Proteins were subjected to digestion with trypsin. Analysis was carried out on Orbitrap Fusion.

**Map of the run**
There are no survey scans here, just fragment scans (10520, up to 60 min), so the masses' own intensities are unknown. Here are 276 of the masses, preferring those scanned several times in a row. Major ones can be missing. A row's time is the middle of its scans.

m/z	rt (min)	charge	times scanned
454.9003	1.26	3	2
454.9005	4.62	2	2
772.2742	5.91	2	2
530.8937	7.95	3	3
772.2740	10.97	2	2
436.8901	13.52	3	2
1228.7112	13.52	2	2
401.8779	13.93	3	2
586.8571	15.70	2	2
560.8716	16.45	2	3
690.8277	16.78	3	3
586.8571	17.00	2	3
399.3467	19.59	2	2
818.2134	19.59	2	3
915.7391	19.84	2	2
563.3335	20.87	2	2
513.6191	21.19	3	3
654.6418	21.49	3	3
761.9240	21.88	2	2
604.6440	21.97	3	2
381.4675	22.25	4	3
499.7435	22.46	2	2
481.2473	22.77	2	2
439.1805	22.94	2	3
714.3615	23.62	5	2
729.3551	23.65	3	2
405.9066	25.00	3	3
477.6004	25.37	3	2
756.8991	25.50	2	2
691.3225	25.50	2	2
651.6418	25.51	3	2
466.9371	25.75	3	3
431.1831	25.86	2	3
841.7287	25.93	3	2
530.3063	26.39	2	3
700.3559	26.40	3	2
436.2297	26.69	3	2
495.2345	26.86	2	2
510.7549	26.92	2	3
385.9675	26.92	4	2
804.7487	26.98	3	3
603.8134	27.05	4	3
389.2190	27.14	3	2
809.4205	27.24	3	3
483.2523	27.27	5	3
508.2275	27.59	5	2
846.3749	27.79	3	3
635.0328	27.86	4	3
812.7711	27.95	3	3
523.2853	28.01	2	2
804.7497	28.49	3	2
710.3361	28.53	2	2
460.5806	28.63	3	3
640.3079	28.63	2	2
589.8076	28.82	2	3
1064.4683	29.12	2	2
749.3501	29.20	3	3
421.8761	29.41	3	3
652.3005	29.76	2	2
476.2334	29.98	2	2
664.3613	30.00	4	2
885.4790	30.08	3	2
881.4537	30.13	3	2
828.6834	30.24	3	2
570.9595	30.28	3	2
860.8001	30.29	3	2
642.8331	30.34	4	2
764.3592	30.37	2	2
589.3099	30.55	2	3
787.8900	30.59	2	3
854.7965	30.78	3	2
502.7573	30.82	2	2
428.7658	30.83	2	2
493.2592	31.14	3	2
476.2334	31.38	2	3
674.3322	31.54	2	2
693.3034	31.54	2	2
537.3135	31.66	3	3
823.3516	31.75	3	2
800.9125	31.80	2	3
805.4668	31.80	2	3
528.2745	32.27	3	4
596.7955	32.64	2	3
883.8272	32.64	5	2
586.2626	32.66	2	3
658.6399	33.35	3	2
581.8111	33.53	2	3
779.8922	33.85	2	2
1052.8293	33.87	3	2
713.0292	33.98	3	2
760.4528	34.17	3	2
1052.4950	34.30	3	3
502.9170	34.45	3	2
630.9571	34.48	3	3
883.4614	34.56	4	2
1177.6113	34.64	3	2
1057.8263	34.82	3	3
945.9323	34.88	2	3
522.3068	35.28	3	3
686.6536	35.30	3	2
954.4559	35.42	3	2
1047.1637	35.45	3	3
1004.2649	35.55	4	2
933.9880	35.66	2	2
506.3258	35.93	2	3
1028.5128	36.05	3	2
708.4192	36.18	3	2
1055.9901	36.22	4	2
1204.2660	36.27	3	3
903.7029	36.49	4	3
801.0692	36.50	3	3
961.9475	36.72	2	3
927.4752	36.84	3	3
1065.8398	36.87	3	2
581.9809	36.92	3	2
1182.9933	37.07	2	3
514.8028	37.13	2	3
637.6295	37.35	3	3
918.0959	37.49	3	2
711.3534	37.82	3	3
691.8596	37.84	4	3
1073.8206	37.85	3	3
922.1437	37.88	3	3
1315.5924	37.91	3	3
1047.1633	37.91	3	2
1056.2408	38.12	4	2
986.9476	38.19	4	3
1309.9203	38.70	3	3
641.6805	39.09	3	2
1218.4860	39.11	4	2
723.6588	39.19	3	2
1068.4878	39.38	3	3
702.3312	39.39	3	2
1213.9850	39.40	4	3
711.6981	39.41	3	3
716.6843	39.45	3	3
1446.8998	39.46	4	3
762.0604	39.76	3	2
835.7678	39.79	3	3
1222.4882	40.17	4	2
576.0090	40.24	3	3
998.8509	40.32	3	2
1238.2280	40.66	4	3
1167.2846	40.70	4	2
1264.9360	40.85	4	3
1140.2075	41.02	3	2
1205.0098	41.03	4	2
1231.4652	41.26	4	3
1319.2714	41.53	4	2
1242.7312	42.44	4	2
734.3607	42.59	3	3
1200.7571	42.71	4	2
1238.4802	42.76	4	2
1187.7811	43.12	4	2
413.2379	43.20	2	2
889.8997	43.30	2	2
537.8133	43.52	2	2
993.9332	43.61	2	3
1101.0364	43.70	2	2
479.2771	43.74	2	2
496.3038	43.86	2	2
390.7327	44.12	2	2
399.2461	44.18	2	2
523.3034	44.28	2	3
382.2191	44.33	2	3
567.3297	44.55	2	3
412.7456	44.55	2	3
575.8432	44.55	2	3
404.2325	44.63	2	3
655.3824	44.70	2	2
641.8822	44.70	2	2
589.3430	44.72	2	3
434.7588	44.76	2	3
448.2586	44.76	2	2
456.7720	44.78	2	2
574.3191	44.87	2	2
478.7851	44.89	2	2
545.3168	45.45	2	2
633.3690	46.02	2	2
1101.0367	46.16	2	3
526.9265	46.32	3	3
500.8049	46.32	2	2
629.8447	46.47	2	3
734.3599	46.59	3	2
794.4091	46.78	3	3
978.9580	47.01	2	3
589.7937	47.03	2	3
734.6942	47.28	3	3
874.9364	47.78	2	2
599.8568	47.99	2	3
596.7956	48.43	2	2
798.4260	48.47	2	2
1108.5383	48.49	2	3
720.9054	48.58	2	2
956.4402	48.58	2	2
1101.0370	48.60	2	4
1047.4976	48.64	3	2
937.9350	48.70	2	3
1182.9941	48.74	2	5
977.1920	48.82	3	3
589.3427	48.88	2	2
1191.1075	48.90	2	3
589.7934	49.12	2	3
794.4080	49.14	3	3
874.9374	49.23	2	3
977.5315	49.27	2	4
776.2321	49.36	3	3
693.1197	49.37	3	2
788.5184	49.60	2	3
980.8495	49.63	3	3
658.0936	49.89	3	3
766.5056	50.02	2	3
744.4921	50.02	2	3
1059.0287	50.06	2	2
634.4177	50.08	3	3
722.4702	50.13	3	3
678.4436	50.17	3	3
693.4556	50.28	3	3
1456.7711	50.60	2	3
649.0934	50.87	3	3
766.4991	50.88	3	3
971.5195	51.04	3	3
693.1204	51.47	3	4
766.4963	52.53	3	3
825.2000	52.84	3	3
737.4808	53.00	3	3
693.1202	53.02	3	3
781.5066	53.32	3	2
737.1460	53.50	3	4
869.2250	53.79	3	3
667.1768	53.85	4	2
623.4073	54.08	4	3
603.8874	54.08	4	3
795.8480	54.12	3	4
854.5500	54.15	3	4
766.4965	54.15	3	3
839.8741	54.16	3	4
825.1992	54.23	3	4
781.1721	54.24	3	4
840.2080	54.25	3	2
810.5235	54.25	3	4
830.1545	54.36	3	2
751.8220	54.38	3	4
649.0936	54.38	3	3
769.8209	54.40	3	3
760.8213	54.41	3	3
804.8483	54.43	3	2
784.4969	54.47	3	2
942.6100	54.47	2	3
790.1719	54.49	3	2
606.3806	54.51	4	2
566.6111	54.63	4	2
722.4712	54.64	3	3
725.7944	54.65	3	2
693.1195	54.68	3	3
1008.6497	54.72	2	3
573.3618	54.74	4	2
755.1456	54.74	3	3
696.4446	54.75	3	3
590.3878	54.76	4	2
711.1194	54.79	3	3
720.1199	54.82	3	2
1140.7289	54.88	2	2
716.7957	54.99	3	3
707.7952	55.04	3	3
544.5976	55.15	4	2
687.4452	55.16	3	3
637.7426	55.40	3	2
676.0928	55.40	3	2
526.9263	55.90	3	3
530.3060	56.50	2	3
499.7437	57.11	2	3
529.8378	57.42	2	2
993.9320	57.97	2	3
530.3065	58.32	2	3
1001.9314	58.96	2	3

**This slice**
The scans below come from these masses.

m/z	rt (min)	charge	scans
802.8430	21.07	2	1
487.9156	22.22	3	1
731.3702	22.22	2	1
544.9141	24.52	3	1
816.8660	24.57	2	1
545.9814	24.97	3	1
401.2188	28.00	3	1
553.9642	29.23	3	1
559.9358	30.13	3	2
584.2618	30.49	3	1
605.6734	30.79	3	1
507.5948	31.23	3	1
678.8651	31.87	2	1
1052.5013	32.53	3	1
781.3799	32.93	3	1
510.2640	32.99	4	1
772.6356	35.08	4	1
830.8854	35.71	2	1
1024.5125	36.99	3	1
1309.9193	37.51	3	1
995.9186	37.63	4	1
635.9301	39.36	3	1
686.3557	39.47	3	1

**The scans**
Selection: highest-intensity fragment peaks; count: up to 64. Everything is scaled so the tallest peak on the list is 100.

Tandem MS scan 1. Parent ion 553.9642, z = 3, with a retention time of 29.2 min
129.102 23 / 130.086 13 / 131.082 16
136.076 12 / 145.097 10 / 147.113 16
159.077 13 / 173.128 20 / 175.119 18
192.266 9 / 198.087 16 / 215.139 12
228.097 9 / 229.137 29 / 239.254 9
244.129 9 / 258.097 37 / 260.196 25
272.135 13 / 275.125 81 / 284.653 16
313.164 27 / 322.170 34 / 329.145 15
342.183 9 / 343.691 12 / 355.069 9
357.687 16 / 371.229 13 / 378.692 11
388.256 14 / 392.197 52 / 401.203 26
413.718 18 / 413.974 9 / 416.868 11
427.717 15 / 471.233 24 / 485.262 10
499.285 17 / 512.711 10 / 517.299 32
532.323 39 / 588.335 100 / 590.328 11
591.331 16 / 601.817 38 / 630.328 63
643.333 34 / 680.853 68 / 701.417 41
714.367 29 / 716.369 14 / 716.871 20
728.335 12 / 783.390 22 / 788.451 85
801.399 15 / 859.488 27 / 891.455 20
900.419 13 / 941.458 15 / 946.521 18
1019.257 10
Best match: HHPLTGASASLAEQLK, probability 0.99
Interpreted peaks:
y5: 588.34
y7: 788.45
b2: 275.13
b8-18^2: 392.20
y6: 701.42
b6: 643.33
b6^2: 322.17
y4: 517.30
b7: 714.37
y8: 859.49
b6-18^2: 313.16
b8^2: 401.20
y2: 260.20
b10-18^2: 471.23
y1-18: 129.10
b8-18: 783.39
y9: 946.52
y4-18: 499.29
TG-28 internal: 131.08
y1: 147.11
b5-18^2: 284.65
b7^2: 357.69
b8: 801.40
b9-18^2: 427.72
b10-18: 941.46
AEQ internal: 329.15
y3: 388.26
y3-17: 371.23
y1-17: 130.09
TG internal: 159.08
LT internal: 215.14
b4: 485.26

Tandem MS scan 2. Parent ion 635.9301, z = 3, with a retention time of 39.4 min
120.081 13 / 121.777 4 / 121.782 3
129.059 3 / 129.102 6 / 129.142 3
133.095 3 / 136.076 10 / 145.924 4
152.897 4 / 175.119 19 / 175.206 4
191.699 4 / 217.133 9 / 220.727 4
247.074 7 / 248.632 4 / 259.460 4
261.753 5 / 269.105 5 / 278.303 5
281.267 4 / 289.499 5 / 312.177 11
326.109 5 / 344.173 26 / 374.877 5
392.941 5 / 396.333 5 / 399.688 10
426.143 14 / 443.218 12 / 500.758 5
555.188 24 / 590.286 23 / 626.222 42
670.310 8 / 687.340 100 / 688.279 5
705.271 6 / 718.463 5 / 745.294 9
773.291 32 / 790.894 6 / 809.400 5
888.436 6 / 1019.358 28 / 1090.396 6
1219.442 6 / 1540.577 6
Best match: [Acetyl]-MDHEAFMDAEPFMHR, probability 0.99
Interpreted peaks:
y5: 687.34
b5: 626.22
b6: 773.29
b8: 1019.36
y5^2: 344.17
b4: 555.19
y4: 590.29
y1: 175.12
b3: 426.14
F immonium: 120.08
y3: 443.22
y2: 312.18
y6-18^2: 399.69
a6: 745.29
y5-17: 670.31
MD internal: 247.07
b10: 1219.44
b9: 1090.40
MH internal: 269.11

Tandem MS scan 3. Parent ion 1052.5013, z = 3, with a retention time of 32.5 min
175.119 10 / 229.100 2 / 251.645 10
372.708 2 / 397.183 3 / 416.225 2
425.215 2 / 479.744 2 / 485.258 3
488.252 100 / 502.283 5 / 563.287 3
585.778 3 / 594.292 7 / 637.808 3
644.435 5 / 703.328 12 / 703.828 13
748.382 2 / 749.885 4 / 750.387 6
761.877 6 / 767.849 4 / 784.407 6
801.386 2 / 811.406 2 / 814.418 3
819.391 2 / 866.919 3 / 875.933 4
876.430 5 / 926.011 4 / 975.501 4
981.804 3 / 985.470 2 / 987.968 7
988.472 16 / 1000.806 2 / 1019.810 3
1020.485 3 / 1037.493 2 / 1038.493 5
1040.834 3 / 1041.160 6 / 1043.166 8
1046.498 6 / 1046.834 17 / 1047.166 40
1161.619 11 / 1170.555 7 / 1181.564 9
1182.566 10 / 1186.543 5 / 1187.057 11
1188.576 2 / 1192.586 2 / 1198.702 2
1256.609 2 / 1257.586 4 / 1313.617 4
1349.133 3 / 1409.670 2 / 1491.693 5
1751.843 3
Best match: VGGTGAAGGRPGNEPMLVEMSPDGSSLENGRR, probability 0.90
Interpreted peaks:
y9^2: 488.25
precursor-17^3+i: 1047.17
precursor-17^3: 1046.83
y18^2+i: 988.47
y13^2+i: 703.83
y13^2: 703.33
y1: 175.12
y4^2: 251.65
b14+i: 1182.57
b14: 1181.56
y18^2: 987.97
y11^2: 594.29
y11-17: 1170.56
b10: 784.41
precursor-18^3: 1046.50
b17^2: 761.88
y22^2: 1186.54
b19^2+i: 876.43
y4: 502.28
y30-17^2: 1491.69
y9: 975.50
b19^2: 875.93
y12-17: 1257.59
y14^2: 767.85
y12^2: 637.81
y11-17^2: 585.78
y4-17: 485.26
b19-18^2: 866.92
y7-17: 814.42
PM internal: 229.10
b6-18: 425.22
b18^2: 811.41
y12-18: 1256.61
y9-17^2: 479.74
b16: 1409.67
y7^2: 416.23
y6^2: 372.71

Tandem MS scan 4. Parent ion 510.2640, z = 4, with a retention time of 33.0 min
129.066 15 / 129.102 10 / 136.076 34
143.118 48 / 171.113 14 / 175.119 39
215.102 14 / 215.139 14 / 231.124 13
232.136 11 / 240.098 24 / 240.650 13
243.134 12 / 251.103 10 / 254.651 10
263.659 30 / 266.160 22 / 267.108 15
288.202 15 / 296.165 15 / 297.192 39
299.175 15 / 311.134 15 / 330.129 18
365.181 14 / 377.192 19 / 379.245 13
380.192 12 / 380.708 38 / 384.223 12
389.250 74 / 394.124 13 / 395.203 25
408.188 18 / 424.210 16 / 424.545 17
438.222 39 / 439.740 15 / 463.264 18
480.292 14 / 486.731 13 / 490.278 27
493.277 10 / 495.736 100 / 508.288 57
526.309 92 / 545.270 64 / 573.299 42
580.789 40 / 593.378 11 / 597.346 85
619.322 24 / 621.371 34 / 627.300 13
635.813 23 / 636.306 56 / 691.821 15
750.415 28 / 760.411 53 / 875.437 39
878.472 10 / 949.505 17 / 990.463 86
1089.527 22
Best match: KHEILEQAVDDYAHTIR, probability 0.99
Interpreted peaks:
y8^2: 495.74
y4: 526.31
y8: 990.46
y5: 597.35
y3: 389.25
y9^2: 545.27
b4: 508.29
y11-17^2: 636.31
y6: 760.41
AV-28 internal: 143.12
b10-18^2: 573.30
y10^2: 580.79
y7: 875.44
y7^2: 438.22
y1: 175.12
y6^2: 380.71
Y immonium: 136.08
b5: 621.37
y4^2: 263.66
b6: 750.42
b4-18: 490.28
b3: 395.20
y11-18^2: 635.81
b2: 266.16
y9: 1089.53
b3-18: 377.19
VDD internal: 330.13
b8: 949.51
y5^2: 299.18
y2: 288.20
b7^2: 439.74
HE internal: 267.11
VD internal: 215.10
AV internal: 171.11
TI internal: 215.14
a4: 480.29
DDY internal: 394.12
y8-18^2: 486.73
HEI internal: 380.19
EI internal: 243.13
a5: 593.38
HEIL internal: 493.28
b7: 878.47

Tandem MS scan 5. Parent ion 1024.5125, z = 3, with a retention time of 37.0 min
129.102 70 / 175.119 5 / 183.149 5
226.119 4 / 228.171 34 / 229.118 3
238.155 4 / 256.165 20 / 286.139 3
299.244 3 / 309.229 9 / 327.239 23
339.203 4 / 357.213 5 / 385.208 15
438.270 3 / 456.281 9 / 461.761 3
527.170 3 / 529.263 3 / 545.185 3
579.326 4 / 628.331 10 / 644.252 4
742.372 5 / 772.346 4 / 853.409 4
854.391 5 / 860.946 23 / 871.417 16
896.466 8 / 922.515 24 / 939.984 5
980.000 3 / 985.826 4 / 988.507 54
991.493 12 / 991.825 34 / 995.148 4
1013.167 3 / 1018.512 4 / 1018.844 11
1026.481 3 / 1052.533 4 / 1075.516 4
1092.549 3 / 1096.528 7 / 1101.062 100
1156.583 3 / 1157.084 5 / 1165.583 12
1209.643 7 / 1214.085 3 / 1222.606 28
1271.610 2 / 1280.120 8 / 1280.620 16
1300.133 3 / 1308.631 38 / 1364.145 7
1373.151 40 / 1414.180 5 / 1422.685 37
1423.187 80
Best match: VKVEGDNEPQPSAPREEGMVPFVFVGTR, probability 0.99
Interpreted peaks:
y20^2: 1101.06
y26^2+i: 1423.19
y18^2: 988.51
y25^2: 1373.15
y24^2: 1308.63
y26^2: 1422.69
y27^3+i: 991.83
b2: 228.17
y22^2: 1222.61
y8: 922.52
y15^2: 860.95
b3: 327.24
b12: 1280.62
b8: 871.42
y27^3: 991.49
y21^2: 1165.58
precursor-17^3: 1018.84
b6: 628.33
b4: 456.28
b3-18: 309.23
y23^2: 1280.12
y16^2: 896.47
b10: 1096.53
y25-18^2: 1364.15
y11: 1209.64
KVE internal: 357.21
y21-18^2+i: 1157.08
y1: 175.12
y26-17^2: 1414.18
b8-17: 854.39
b7: 742.37
y17^2: 939.98
y19^2: 1052.53
KVE-18 internal: 339.20
b20^2: 1075.52
PQ internal: 226.12
precursor-18^3: 1018.51
y5: 579.33
b8-18: 853.41
VE internal: 229.12
VEG internal: 286.14
y8^2: 461.76
y20-17^2: 1092.55
y18-17^2: 980.00
y22-17^2: 1214.09
a3: 299.24
y21-18^2: 1156.58
b4-18: 438.27
y23-17^2: 1271.61

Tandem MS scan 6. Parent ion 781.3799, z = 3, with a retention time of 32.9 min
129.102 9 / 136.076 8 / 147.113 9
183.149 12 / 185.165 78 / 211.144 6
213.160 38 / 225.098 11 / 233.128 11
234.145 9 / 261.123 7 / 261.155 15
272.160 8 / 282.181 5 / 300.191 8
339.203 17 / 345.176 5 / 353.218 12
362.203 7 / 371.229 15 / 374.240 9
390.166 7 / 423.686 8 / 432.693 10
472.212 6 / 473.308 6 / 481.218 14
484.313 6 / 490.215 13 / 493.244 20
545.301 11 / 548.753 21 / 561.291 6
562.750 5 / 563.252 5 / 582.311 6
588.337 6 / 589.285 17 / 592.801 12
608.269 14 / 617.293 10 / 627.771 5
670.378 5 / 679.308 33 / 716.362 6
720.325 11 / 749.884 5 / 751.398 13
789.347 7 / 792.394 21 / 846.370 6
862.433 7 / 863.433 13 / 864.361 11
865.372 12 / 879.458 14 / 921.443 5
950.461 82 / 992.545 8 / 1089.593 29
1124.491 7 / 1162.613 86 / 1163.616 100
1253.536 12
Best match: SHGAHVMSGPYEPLQYDVINK, probability 0.99
Interpreted peaks:
y9: 1089.59
b6: 589.29
PLQ internal: 339.20
y2: 261.16
y7: 879.46
b10^2: 481.22
y6: 751.40
b5: 490.22
b12: 1253.54
y9^2: 545.30
b7: 720.33
b2: 225.10
PLQYD internal: 617.29
b9^2: 432.69
y3: 374.24
y1-18: 129.10
y1: 147.11
Y immonium: 136.08
y8: 992.55
b9-18^2: 423.69
y7-17: 862.43
PYE internal: 390.17
b8-18: 789.35
b11: 1124.49
y4: 473.31
a6: 561.29
y5: 588.34
PLQYDV internal: 716.36
b9-18: 846.37
b11^2+i: 563.25
b11^2: 562.75

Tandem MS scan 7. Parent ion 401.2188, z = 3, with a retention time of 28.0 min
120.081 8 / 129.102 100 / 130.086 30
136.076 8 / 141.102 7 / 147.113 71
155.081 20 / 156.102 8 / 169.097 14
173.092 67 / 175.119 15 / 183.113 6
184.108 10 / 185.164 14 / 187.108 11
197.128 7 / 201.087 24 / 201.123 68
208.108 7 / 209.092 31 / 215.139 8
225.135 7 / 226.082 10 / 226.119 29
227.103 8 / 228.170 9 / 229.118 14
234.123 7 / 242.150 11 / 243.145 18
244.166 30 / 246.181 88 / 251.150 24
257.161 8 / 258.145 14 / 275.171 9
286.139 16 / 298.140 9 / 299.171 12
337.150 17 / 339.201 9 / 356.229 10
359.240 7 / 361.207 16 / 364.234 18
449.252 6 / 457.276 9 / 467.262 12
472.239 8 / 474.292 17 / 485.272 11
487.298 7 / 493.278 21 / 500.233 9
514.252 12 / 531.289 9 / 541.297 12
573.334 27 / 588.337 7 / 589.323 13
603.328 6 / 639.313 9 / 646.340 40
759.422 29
Best match: AENKIGDIDVK, probability 0.99
Interpreted peaks:
y1-18: 129.10
y2: 246.18
y1: 147.11
a2: 173.09
y6: 646.34
y1-17: 130.09
y7: 759.42
b2: 201.09
y4: 474.29
y3: 361.21
IGD internal: 286.14
y5: 589.32
ENKI internal: 485.27
NKI internal: 356.23
y2-18: 228.17

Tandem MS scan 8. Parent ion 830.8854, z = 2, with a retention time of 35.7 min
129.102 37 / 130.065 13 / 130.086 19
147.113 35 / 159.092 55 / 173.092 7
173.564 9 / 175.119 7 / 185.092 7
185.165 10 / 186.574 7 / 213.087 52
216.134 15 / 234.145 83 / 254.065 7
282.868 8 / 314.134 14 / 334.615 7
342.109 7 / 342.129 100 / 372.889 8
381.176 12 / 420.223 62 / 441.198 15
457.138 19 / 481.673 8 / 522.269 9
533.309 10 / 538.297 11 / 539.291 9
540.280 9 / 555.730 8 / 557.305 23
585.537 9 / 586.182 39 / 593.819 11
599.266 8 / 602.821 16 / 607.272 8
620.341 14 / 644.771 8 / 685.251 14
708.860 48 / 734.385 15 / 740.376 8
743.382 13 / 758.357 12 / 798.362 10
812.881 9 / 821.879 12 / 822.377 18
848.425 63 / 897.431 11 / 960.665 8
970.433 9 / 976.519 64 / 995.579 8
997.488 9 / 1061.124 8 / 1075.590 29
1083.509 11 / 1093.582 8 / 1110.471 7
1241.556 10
Best match: C[Pyro-carbamidomethyl]TPDEVKNNSLWSK, probability 0.75
Interpreted peaks:
PDE internal: 342.13
y2: 234.15
y8: 976.52
y7: 848.43
y3: 420.22
W immonium: 159.09
PD internal: 213.09
y12^2: 708.86
b5: 586.18
y1-18: 129.10
y1: 147.11
y9: 1075.59
b4: 457.14
y1-17: 130.09
precursor-17^2: 822.38
y10^2: 602.82
y2-18: 216.13
PDEV internal: 441.20
y6: 734.39
y5: 620.34
b6: 685.25
TPD internal: 314.13
precursor-18^2: 821.88
y10-18^2: 593.82
y9^2: 538.30
y4: 533.31
b11: 1241.56
b10-18^2: 555.73
b3: 342.11
PD-28 internal: 185.09

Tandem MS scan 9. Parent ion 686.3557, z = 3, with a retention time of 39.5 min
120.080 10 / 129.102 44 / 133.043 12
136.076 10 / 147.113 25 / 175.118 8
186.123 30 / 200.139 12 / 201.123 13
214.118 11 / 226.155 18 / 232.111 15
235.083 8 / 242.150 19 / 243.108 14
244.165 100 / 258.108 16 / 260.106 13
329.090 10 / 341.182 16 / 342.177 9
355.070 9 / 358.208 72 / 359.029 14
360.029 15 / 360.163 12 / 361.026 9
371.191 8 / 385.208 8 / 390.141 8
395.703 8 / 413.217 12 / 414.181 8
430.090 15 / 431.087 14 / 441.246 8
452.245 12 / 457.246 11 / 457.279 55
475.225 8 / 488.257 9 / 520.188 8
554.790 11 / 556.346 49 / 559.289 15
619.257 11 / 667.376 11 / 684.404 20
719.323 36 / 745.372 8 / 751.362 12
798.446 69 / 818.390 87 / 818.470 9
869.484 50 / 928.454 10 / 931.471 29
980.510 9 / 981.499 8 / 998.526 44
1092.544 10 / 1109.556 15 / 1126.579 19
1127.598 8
Best match: AKDLMC[Carbamidomethyl]VLQEANQVVNPK, probability 0.99
Interpreted peaks:
y2: 244.17
b7: 818.39
y3: 358.21
y7: 798.45
y4: 457.28
y8: 869.48
y5: 556.35
y9: 998.53
y1-18: 129.10
b6: 719.32
VN-28 internal: 186.12
b8: 931.47
y1: 147.11
y6: 684.40
y10: 1126.58
LQ internal: 242.15
y2-18: 226.16
QE internal: 258.11
y3-17: 341.18
C[Carbamidomethyl]V-28 internal: 232.11
b5: 559.29
y10-17: 1109.56
NQ internal: 243.11
C[Carbamidomethyl]V internal: 260.11
b13^2: 751.36
b6^2: 360.16
ANQV internal: 413.22
C(cam) immonium: 133.04
b2: 200.14
VN internal: 214.12
y6-17: 667.38
y10-18^2: 554.79
y9-18: 980.51
NQV internal: 342.18
LQE internal: 371.19
DLMC[Carbamidomethyl] internal: 520.19
NQVV internal: 441.25
y9-17: 981.50

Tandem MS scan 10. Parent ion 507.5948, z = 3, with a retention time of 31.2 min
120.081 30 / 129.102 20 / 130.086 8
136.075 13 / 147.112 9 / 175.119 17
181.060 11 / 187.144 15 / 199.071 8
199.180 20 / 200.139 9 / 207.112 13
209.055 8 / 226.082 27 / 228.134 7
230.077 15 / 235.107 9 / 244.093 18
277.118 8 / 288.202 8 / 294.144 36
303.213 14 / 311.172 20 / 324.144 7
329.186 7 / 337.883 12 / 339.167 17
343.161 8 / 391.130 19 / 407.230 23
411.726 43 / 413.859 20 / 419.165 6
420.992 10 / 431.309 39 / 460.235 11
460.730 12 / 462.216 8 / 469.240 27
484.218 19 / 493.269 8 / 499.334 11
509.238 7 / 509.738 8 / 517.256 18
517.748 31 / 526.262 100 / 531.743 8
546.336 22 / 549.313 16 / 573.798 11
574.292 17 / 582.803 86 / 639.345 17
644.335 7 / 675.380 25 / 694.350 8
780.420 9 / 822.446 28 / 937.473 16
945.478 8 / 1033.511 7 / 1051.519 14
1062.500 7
Best match: ENLLNDFEDKRK, probability 0.99
Interpreted peaks:
y8^2: 526.26
y9^2: 582.80
y6^2: 411.73
y3: 431.31
y8-17^2: 517.75
F immonium: 120.08
y6: 822.45
b2-18: 226.08
y7^2: 469.24
y5: 675.38
y4: 546.34
y1-18: 129.10
b2: 244.09
y8-18^2: 517.26
b3-18: 339.17
y9-17^2: 574.29
y10^2: 639.35
y7: 937.47
ND internal: 230.08
y2: 303.21
y8: 1051.52
y7-17^2: 460.73
y7-18^2: 460.24
y9-18^2: 573.80
NL-28 internal: 200.14
y1: 147.11
LND internal: 343.16
y1-17: 130.09
FE internal: 277.12
NL internal: 228.13
y8-18: 1033.51

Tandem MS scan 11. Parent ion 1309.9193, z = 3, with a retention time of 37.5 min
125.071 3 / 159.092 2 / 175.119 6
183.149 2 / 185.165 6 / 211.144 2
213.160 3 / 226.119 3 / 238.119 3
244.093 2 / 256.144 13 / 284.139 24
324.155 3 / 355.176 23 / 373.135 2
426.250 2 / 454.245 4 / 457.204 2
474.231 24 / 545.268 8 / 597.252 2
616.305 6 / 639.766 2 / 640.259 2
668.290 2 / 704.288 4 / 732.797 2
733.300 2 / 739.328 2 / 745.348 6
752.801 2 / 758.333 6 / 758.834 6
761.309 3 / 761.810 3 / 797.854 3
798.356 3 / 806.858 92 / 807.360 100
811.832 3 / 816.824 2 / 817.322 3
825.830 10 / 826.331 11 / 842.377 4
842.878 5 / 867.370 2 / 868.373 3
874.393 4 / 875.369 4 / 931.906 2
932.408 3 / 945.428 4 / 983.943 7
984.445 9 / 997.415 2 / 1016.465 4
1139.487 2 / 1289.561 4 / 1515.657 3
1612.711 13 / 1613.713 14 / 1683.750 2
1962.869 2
Best match: VIPLAQDHEDENEEGGEVPWAPPEGSEAAEEAAPSDR, probability 0.90
Interpreted peaks:
y16^2+i: 807.36
y16^2: 806.86
PW internal: 284.14
y4: 474.23
PWA internal: 355.18
y16+i: 1613.71
PW-28 internal: 256.14
y16: 1612.71
y19^2+i: 984.45
y5: 545.27
y19^2: 983.94
y6: 616.31
a2: 185.17
y15^2+i: 758.83
y1: 175.12
y15^2: 758.33
y7: 745.35
y17^2+i: 842.88
VPWA internal: 454.25
y17^2: 842.38
y9: 945.43
y10: 1016.47
y8: 874.39
y13: 1289.56
y15: 1515.66
y16-18^2+i: 798.36
PPE internal: 324.16
y16-18^2: 797.85
b2: 213.16
b17^2+i: 932.41
QD internal: 244.09
W immonium: 159.09
PPEGSE internal: 597.25
y4-17: 457.20
IP internal: 211.14
b17^2: 931.91
IP-28 internal: 183.15
ENE internal: 373.14
y17: 1683.75

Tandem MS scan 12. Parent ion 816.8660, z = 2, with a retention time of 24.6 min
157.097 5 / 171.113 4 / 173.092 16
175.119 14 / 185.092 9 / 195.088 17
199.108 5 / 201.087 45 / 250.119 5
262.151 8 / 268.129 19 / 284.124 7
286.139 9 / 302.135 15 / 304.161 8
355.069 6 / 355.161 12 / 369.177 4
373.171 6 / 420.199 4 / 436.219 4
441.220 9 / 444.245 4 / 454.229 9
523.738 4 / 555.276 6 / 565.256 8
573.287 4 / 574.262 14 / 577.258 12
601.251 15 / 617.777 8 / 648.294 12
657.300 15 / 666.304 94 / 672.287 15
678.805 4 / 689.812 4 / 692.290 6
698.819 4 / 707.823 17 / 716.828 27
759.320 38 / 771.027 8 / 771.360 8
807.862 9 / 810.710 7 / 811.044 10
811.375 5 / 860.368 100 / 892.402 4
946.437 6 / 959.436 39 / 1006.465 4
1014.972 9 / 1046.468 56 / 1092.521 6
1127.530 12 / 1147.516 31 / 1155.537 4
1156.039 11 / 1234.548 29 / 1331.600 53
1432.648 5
Best match: AETPSTSVTSAC[Carbamidomethyl]HER, probability 0.99
Interpreted peaks:
y7: 860.37
y12^2: 666.30
y9: 1046.47
y12: 1331.60
b2: 201.09
y8: 959.44
y6: 759.32
y10: 1147.52
y11: 1234.55
y13^2: 716.83
TPS-18 internal: 268.13
y13-18^2: 707.82
a2: 173.09
b3: 302.14
y12-18^2: 657.30
y5: 672.29
y4: 601.25
y1: 175.12
y10^2: 574.26
TPS internal: 286.14
PS internal: 185.09
y3: 441.22
precursor-18^2: 807.86
y10-18^2: 565.26
y2: 304.16
y11^2: 617.78
b3-18: 284.12
PSTS internal: 373.17
y13: 1432.65
TP internal: 199.11
PS-28 internal: 157.10
y9^2: 523.74
PSTSVT internal: 573.29
TP-28 internal: 171.11

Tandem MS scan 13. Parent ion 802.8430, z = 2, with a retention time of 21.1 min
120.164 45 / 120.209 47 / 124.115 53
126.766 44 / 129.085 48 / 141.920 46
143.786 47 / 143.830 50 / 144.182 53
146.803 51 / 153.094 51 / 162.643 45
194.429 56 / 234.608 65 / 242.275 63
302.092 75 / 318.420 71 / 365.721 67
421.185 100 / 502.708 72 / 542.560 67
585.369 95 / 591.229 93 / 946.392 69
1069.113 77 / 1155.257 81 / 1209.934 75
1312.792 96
Best match: [Gln->pyro-Glu]-QNNNHFAHHTC[Carbamidomethyl]NK, probability 0.90
Interpreted peaks:
y3: 421.19
b5: 591.23
b8: 946.39

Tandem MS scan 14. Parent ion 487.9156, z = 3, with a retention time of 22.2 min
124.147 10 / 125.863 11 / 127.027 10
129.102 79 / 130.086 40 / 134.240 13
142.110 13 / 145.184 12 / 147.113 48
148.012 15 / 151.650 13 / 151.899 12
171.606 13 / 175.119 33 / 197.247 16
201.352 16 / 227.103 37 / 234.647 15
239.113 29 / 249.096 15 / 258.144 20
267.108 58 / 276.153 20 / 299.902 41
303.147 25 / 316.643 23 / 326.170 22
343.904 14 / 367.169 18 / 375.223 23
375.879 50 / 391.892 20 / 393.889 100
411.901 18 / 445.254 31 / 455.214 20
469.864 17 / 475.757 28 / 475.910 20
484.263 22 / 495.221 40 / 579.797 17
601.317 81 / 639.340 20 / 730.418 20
Best match: HEIDHTKPEVEK, probability 0.99
Interpreted peaks:
y5: 601.32
y1-18: 129.10
b2: 267.11
y1: 147.11
b4: 495.22
y1-17: 130.09
a2: 239.11
b5^2: 316.64
y3: 375.22
PEV internal: 326.17
y8^2: 484.26
PEVE internal: 455.21
y2: 276.15
y2-18: 258.14
b6^2: 367.17
b2-18: 249.10

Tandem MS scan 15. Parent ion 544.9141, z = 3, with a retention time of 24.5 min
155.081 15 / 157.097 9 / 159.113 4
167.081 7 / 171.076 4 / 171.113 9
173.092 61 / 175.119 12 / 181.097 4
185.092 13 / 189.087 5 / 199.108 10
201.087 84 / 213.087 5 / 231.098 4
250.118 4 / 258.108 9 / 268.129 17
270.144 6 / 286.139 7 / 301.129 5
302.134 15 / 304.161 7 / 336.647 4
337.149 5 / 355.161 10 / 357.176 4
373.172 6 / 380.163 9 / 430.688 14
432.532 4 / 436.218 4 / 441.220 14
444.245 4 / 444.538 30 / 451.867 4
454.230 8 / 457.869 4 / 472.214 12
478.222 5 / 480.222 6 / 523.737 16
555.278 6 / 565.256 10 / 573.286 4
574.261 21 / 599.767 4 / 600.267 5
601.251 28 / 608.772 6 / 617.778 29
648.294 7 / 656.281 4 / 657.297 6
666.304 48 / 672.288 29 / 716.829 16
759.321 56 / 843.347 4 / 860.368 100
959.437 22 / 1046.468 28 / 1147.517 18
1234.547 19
Same neutral mass as scan 12, at another charge and at about the same time. The peaks in common include that scan's y9, y9^2, y10, y10^2, y11, y11^2, y12^2 and y13^2.
Best match: AETPSTSVTSAC[Carbamidomethyl]HER, probability 0.99
Interpreted peaks:
y7: 860.37
b2: 201.09
a2: 173.09
y6: 759.32
y12^2: 666.30
y12^3: 444.54
y5: 672.29
y11^2: 617.78
y9: 1046.47
y4: 601.25
y8: 959.44
y10^2: 574.26
y11: 1234.55
y10: 1147.52
TPS-18 internal: 268.13
y9^2: 523.74
y13^2: 716.83
b3: 302.13
y7^2: 430.69
y3: 441.22
PS internal: 185.09
y1: 175.12
y10-18^2: 565.26
TP internal: 199.11
PS-28 internal: 157.10
TP-28 internal: 171.11
y6^2: 380.16
TPS internal: 286.14
y2: 304.16
PS-18 internal: 167.08
y12-18^2: 657.30
y11-18^2: 608.77
y8^2: 480.22
PSTS internal: 373.17
y13^3: 478.22
ST internal: 189.09
ET-18 internal: 213.09
y4^2: 301.13
TP-18 internal: 181.10
y5^2: 336.65
y7-17: 843.35
ST-18 internal: 171.08
PSTSVT internal: 573.29
ET internal: 231.10

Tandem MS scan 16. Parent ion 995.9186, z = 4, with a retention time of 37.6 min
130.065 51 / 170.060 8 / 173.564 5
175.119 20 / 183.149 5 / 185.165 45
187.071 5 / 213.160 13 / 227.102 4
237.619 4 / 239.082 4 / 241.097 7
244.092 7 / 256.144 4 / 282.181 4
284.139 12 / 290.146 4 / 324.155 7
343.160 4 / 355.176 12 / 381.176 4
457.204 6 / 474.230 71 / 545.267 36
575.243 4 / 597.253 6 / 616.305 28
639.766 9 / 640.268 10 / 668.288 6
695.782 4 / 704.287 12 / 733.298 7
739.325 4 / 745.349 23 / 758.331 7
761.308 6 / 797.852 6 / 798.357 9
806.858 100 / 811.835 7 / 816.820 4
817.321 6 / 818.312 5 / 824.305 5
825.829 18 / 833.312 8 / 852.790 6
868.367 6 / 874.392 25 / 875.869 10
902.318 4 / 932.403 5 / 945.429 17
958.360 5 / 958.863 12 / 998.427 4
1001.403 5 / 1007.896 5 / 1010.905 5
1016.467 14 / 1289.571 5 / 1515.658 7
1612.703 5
Best match: VIPLAQDHEDENEEGGEVPWAPPEGSEAAEEAAPSDR with an iron(III) ion in place of three protons (+52.911 Da); the site is not settled, probability 0.40
Interpreted peaks:
y16^2: 806.86
y4: 474.23
a2: 185.17
y5: 545.27
y6: 616.31
y8: 874.39
y7: 745.35
y1: 175.12
y9: 945.43
y10: 1016.47
b2: 213.16
PW internal: 284.14
PWA internal: 355.18
y16-18^2+i: 798.36
y15^2: 758.33
PPE internal: 324.16
EN internal: 244.09
y15: 1515.66
y16-18^2: 797.85
y4-17: 457.20
PPEGSE internal: 597.25
EG internal: 187.07
y16: 1612.70
b17^2: 958.36
y13: 1289.57
b18^2: 1007.90
PE internal: 227.10
y4^2: 237.62
y2: 290.15
PPEG internal: 381.18
PW-28 internal: 256.14
PLA internal: 282.18
GGEV internal: 343.16

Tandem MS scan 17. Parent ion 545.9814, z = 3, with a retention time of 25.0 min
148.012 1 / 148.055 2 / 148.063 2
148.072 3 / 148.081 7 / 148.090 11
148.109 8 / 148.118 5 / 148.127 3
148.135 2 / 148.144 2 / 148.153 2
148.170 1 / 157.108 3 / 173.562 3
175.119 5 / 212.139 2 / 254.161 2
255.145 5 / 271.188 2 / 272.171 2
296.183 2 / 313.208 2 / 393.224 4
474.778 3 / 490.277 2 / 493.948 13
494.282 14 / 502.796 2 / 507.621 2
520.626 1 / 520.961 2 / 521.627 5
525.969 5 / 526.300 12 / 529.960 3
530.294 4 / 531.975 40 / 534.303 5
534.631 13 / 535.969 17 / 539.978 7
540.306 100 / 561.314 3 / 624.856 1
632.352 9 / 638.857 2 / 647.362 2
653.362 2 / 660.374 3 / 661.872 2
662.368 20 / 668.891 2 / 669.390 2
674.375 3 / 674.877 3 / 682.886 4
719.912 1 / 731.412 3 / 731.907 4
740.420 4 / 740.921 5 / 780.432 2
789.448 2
Best match: RRPLSSHR[Methyl]AAFAPR, probability 0.80
Interpreted peaks:
precursor-17^3: 540.31
y12^2: 662.37
b8-17^2: 494.28
y13^3: 493.95
y6: 632.35
precursor-18^3: 539.98
y13^2+i: 740.92
y2-17: 255.15
y1: 175.12
y7-17^2: 393.22
y13-17^2: 731.91
b12^2: 682.89
y13^2: 740.42
b12-17^2+i: 674.88
b2^2: 157.11
y5: 561.31
b12-17^2: 674.38
b13^2: 731.41
y12-18^2: 653.36
b11-17^2: 638.86
y4: 490.28
b2: 313.21
y2-18: 254.16
b2-17: 296.18
b8^2: 502.80
y2: 272.17
b11^2: 647.36

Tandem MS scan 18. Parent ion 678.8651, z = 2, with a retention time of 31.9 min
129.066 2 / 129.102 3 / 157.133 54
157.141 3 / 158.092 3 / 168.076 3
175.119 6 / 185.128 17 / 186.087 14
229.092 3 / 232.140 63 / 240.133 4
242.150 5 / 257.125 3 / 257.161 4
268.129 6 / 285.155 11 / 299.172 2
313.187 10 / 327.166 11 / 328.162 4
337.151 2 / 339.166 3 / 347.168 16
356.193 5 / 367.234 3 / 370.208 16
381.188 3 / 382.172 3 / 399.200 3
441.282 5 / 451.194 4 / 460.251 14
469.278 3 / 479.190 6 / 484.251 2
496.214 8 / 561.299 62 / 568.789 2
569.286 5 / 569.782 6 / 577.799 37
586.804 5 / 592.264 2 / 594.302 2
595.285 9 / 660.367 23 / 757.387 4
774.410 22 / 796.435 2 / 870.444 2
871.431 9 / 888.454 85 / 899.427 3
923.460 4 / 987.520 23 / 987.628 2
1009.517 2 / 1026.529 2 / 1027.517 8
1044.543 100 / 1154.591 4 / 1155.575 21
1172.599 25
Best match: AIQGVNNVTLDGR, probability 0.99
Interpreted peaks:
y10: 1044.54
y8: 888.45
y2: 232.14
y5: 561.30
a2: 157.13
y11-18^2: 577.80
y11: 1172.60
y9: 987.52
y6: 660.37
y7: 774.41
y11-17: 1155.58
b2: 185.13
b4: 370.21
y3: 347.17
y4: 460.25
QG internal: 186.09
QGV internal: 285.16
b3: 313.19
y8-17: 871.43
y10-17: 1027.52
y1: 175.12
y11^2: 586.80
a5: 441.28
IQ internal: 242.15
VNN internal: 328.16
y7-17: 757.39
y11-18: 1154.59
y1-17: 158.09
b5: 469.28
QGVN internal: 399.20
NN internal: 229.09
IQG internal: 299.17
y10-18: 1026.53
y8-18: 870.44
b8: 796.44

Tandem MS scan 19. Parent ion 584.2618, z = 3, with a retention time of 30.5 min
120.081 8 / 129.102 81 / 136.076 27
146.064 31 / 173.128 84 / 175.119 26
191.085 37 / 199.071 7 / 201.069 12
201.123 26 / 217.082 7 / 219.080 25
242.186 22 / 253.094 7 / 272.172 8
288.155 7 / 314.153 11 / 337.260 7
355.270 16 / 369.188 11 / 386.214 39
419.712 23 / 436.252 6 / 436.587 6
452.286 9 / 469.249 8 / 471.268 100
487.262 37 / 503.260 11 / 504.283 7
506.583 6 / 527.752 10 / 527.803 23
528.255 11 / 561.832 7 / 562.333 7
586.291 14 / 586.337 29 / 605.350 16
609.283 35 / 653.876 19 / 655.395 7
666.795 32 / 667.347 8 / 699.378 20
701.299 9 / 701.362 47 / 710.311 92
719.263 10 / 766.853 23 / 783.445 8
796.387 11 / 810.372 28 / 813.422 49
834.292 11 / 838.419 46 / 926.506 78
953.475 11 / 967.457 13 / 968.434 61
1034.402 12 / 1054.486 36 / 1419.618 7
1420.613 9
Best match: MSISDYSEHDVTPNR, probability 0.99
Interpreted peaks:
y12^2: 710.31
SI-28 internal: 173.13
y6: 701.36
y7: 838.42
y3: 386.21
a2: 191.09
y4: 487.26
y9: 1054.49
y10^2: 609.28
y11^2: 666.80
y5: 586.34
y14^2: 810.37
Y immonium: 136.08
y1: 175.12
SI internal: 201.12
b2: 219.08
y13^2: 766.85
y7^2: 419.71
y8: 967.46
b2-18: 201.07
y9^2+i: 528.26
y3-17: 369.19
b3-18: 314.15
y9^2: 527.75
y12-18^2: 701.30
y12+i: 1420.61
y4-18: 469.25
SE-18 internal: 199.07
y12: 1419.62
HD internal: 253.09
SE internal: 217.08
SIS internal: 288.16

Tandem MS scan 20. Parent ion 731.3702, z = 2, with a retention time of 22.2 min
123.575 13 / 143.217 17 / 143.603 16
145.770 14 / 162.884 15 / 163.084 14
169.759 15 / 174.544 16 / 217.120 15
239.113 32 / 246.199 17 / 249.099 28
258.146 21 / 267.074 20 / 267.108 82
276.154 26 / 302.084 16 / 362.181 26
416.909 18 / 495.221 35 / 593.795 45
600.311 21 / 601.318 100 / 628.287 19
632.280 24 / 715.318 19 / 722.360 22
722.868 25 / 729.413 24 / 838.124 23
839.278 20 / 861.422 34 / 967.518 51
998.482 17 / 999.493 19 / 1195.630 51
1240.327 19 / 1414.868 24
Same neutral mass as scan 14, at another charge and at about the same time. The peaks in common include scan 14's b2, b4, y2 and y5.
Best match: HEIDHTKPEVEK, probability 0.99
Interpreted peaks:
y5: 601.32
b2: 267.11
y8: 967.52
y10: 1195.63
b10^2: 593.80
b4: 495.22
b7: 861.42
a2: 239.11
b2-18: 249.10
y2: 276.15
b3-18: 362.18
precursor-18^2+i: 722.87
y6: 729.41
b5: 632.28
precursor-18^2: 722.36
y2-18: 258.15
b6-18: 715.32

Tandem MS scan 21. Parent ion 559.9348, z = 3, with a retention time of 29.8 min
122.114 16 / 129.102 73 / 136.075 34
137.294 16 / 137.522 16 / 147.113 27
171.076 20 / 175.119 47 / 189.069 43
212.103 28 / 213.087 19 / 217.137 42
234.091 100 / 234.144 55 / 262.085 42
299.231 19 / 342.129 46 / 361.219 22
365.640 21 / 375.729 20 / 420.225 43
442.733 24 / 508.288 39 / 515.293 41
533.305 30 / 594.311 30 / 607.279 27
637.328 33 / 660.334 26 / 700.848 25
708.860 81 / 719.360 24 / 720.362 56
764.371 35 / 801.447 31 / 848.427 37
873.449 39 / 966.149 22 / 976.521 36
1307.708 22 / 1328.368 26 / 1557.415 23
Best match: C[Carbamidomethyl]TPDEVKNNSLWSK, probability 0.99
Interpreted peaks:
a2: 234.09
y12^2: 708.86
y1-18: 129.10
y2: 234.14
PDE internal: 342.13
y3: 420.23
b2: 262.09
y4-18: 515.29
y7: 848.43
y8: 976.52
y4: 533.31
y10-17^2: 594.31
y1: 147.11
y11^2: 660.33

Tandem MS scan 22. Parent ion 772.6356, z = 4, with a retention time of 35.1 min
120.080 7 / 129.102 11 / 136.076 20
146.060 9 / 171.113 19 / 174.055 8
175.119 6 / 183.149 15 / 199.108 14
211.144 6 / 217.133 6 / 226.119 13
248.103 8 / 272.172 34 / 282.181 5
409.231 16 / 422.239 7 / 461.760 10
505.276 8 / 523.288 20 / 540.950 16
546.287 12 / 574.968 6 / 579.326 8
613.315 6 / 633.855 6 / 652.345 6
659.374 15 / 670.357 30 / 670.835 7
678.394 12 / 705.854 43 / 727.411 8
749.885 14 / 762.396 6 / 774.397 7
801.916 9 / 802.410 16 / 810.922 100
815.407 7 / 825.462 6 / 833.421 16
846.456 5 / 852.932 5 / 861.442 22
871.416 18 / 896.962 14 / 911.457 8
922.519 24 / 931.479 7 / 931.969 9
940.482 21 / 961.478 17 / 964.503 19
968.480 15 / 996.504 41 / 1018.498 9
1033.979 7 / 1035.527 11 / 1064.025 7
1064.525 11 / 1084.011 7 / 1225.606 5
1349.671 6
Compared with scan 5, this peptide measures about 16.00 Da heavier. Recurring here: that scan's b8, y1, y5, y8 and y8^2. Moved by the same mass, divided by the ion's charge: scan 5's y18^2 to 996.50.
Best match: VKVEGDNEPQPSAPREEGM[Oxidation]VPFVFVGTR, probability 0.90
Interpreted peaks:
y18^2: 996.50
y8: 922.52
y18-64^2: 964.50
b8: 871.42
b9: 968.48
y6: 678.39
y8^2: 461.76
y5: 579.33
b19^2: 1033.98
F immonium: 120.08
b2-17: 211.14
y7: 825.46
y1: 175.12

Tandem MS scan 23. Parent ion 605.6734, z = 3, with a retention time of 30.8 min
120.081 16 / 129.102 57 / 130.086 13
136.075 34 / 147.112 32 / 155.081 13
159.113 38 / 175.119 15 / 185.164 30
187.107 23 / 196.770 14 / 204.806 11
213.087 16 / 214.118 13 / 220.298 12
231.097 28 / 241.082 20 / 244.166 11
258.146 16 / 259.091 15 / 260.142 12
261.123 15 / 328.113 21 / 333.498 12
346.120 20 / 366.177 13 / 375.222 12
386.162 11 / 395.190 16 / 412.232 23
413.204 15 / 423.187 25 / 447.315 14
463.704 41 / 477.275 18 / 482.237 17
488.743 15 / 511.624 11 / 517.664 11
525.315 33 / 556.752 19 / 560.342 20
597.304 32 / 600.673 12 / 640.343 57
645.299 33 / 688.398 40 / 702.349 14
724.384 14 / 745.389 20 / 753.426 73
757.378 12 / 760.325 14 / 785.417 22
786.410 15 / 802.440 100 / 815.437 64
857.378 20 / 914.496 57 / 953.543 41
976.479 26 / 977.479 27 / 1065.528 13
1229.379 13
Best match: VLMKDIDVVNGAGKVEK, probability 0.90
Interpreted peaks:
y8: 802.44
b7: 815.44
y1-18: 129.10
b8: 914.50
y7: 688.40
y1: 147.11
a2: 185.16
y8-17: 785.42
y5: 560.34
y2-18: 258.15
y1-17: 130.09
y3: 375.22

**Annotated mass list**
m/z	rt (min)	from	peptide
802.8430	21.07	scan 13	[Gln->pyro-Glu]-QNNNHFAHHTC[Carbamidomethyl]NK
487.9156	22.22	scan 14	HEIDHTKPEVEK
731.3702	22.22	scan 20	HEIDHTKPEVEK
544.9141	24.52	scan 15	AETPSTSVTSAC[Carbamidomethyl]HER
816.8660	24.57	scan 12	AETPSTSVTSAC[Carbamidomethyl]HER
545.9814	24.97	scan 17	RRPLSSHR[Methyl]AAFAPR (uncertain)
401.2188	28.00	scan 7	AENKIGDIDVK
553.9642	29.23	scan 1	HHPLTGASASLAEQLK
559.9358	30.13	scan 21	C[Carbamidomethyl]TPDEVKNNSLWSK
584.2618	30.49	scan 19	MSISDYSEHDVTPNR
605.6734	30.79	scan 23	VLMKDIDVVNGAGKVEK
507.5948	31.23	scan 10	ENLLNDFEDKRK
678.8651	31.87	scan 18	AIQGVNNVTLDGR
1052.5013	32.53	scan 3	VGGTGAAGGRPGNEPMLVEMSPDGSSLENGRR
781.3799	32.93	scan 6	SHGAHVMSGPYEPLQYDVINK
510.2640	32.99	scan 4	KHEILEQAVDDYAHTIR
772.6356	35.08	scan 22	VKVEGDNEPQPSAPREEGM[Oxidation]VPFVFVGTR
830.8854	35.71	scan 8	C[Pyro-carbamidomethyl]TPDEVKNNSLWSK (uncertain)
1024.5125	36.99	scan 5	VKVEGDNEPQPSAPREEGMVPFVFVGTR
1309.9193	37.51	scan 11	VIPLAQDHEDENEEGGEVPWAPPEGSEAAEEAAPSDR
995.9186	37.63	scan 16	VIPLAQDHEDENEEGGEVPWAPPEGSEAAEEAAPSDR and an iron(III) ion in place of three protons (+52.911 Da), position not fixed by the fragments (only a guess)
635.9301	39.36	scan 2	[Acetyl]-MDHEAFMDAEPFMHR
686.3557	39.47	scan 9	AKDLMC[Carbamidomethyl]VLQEANQVVNPK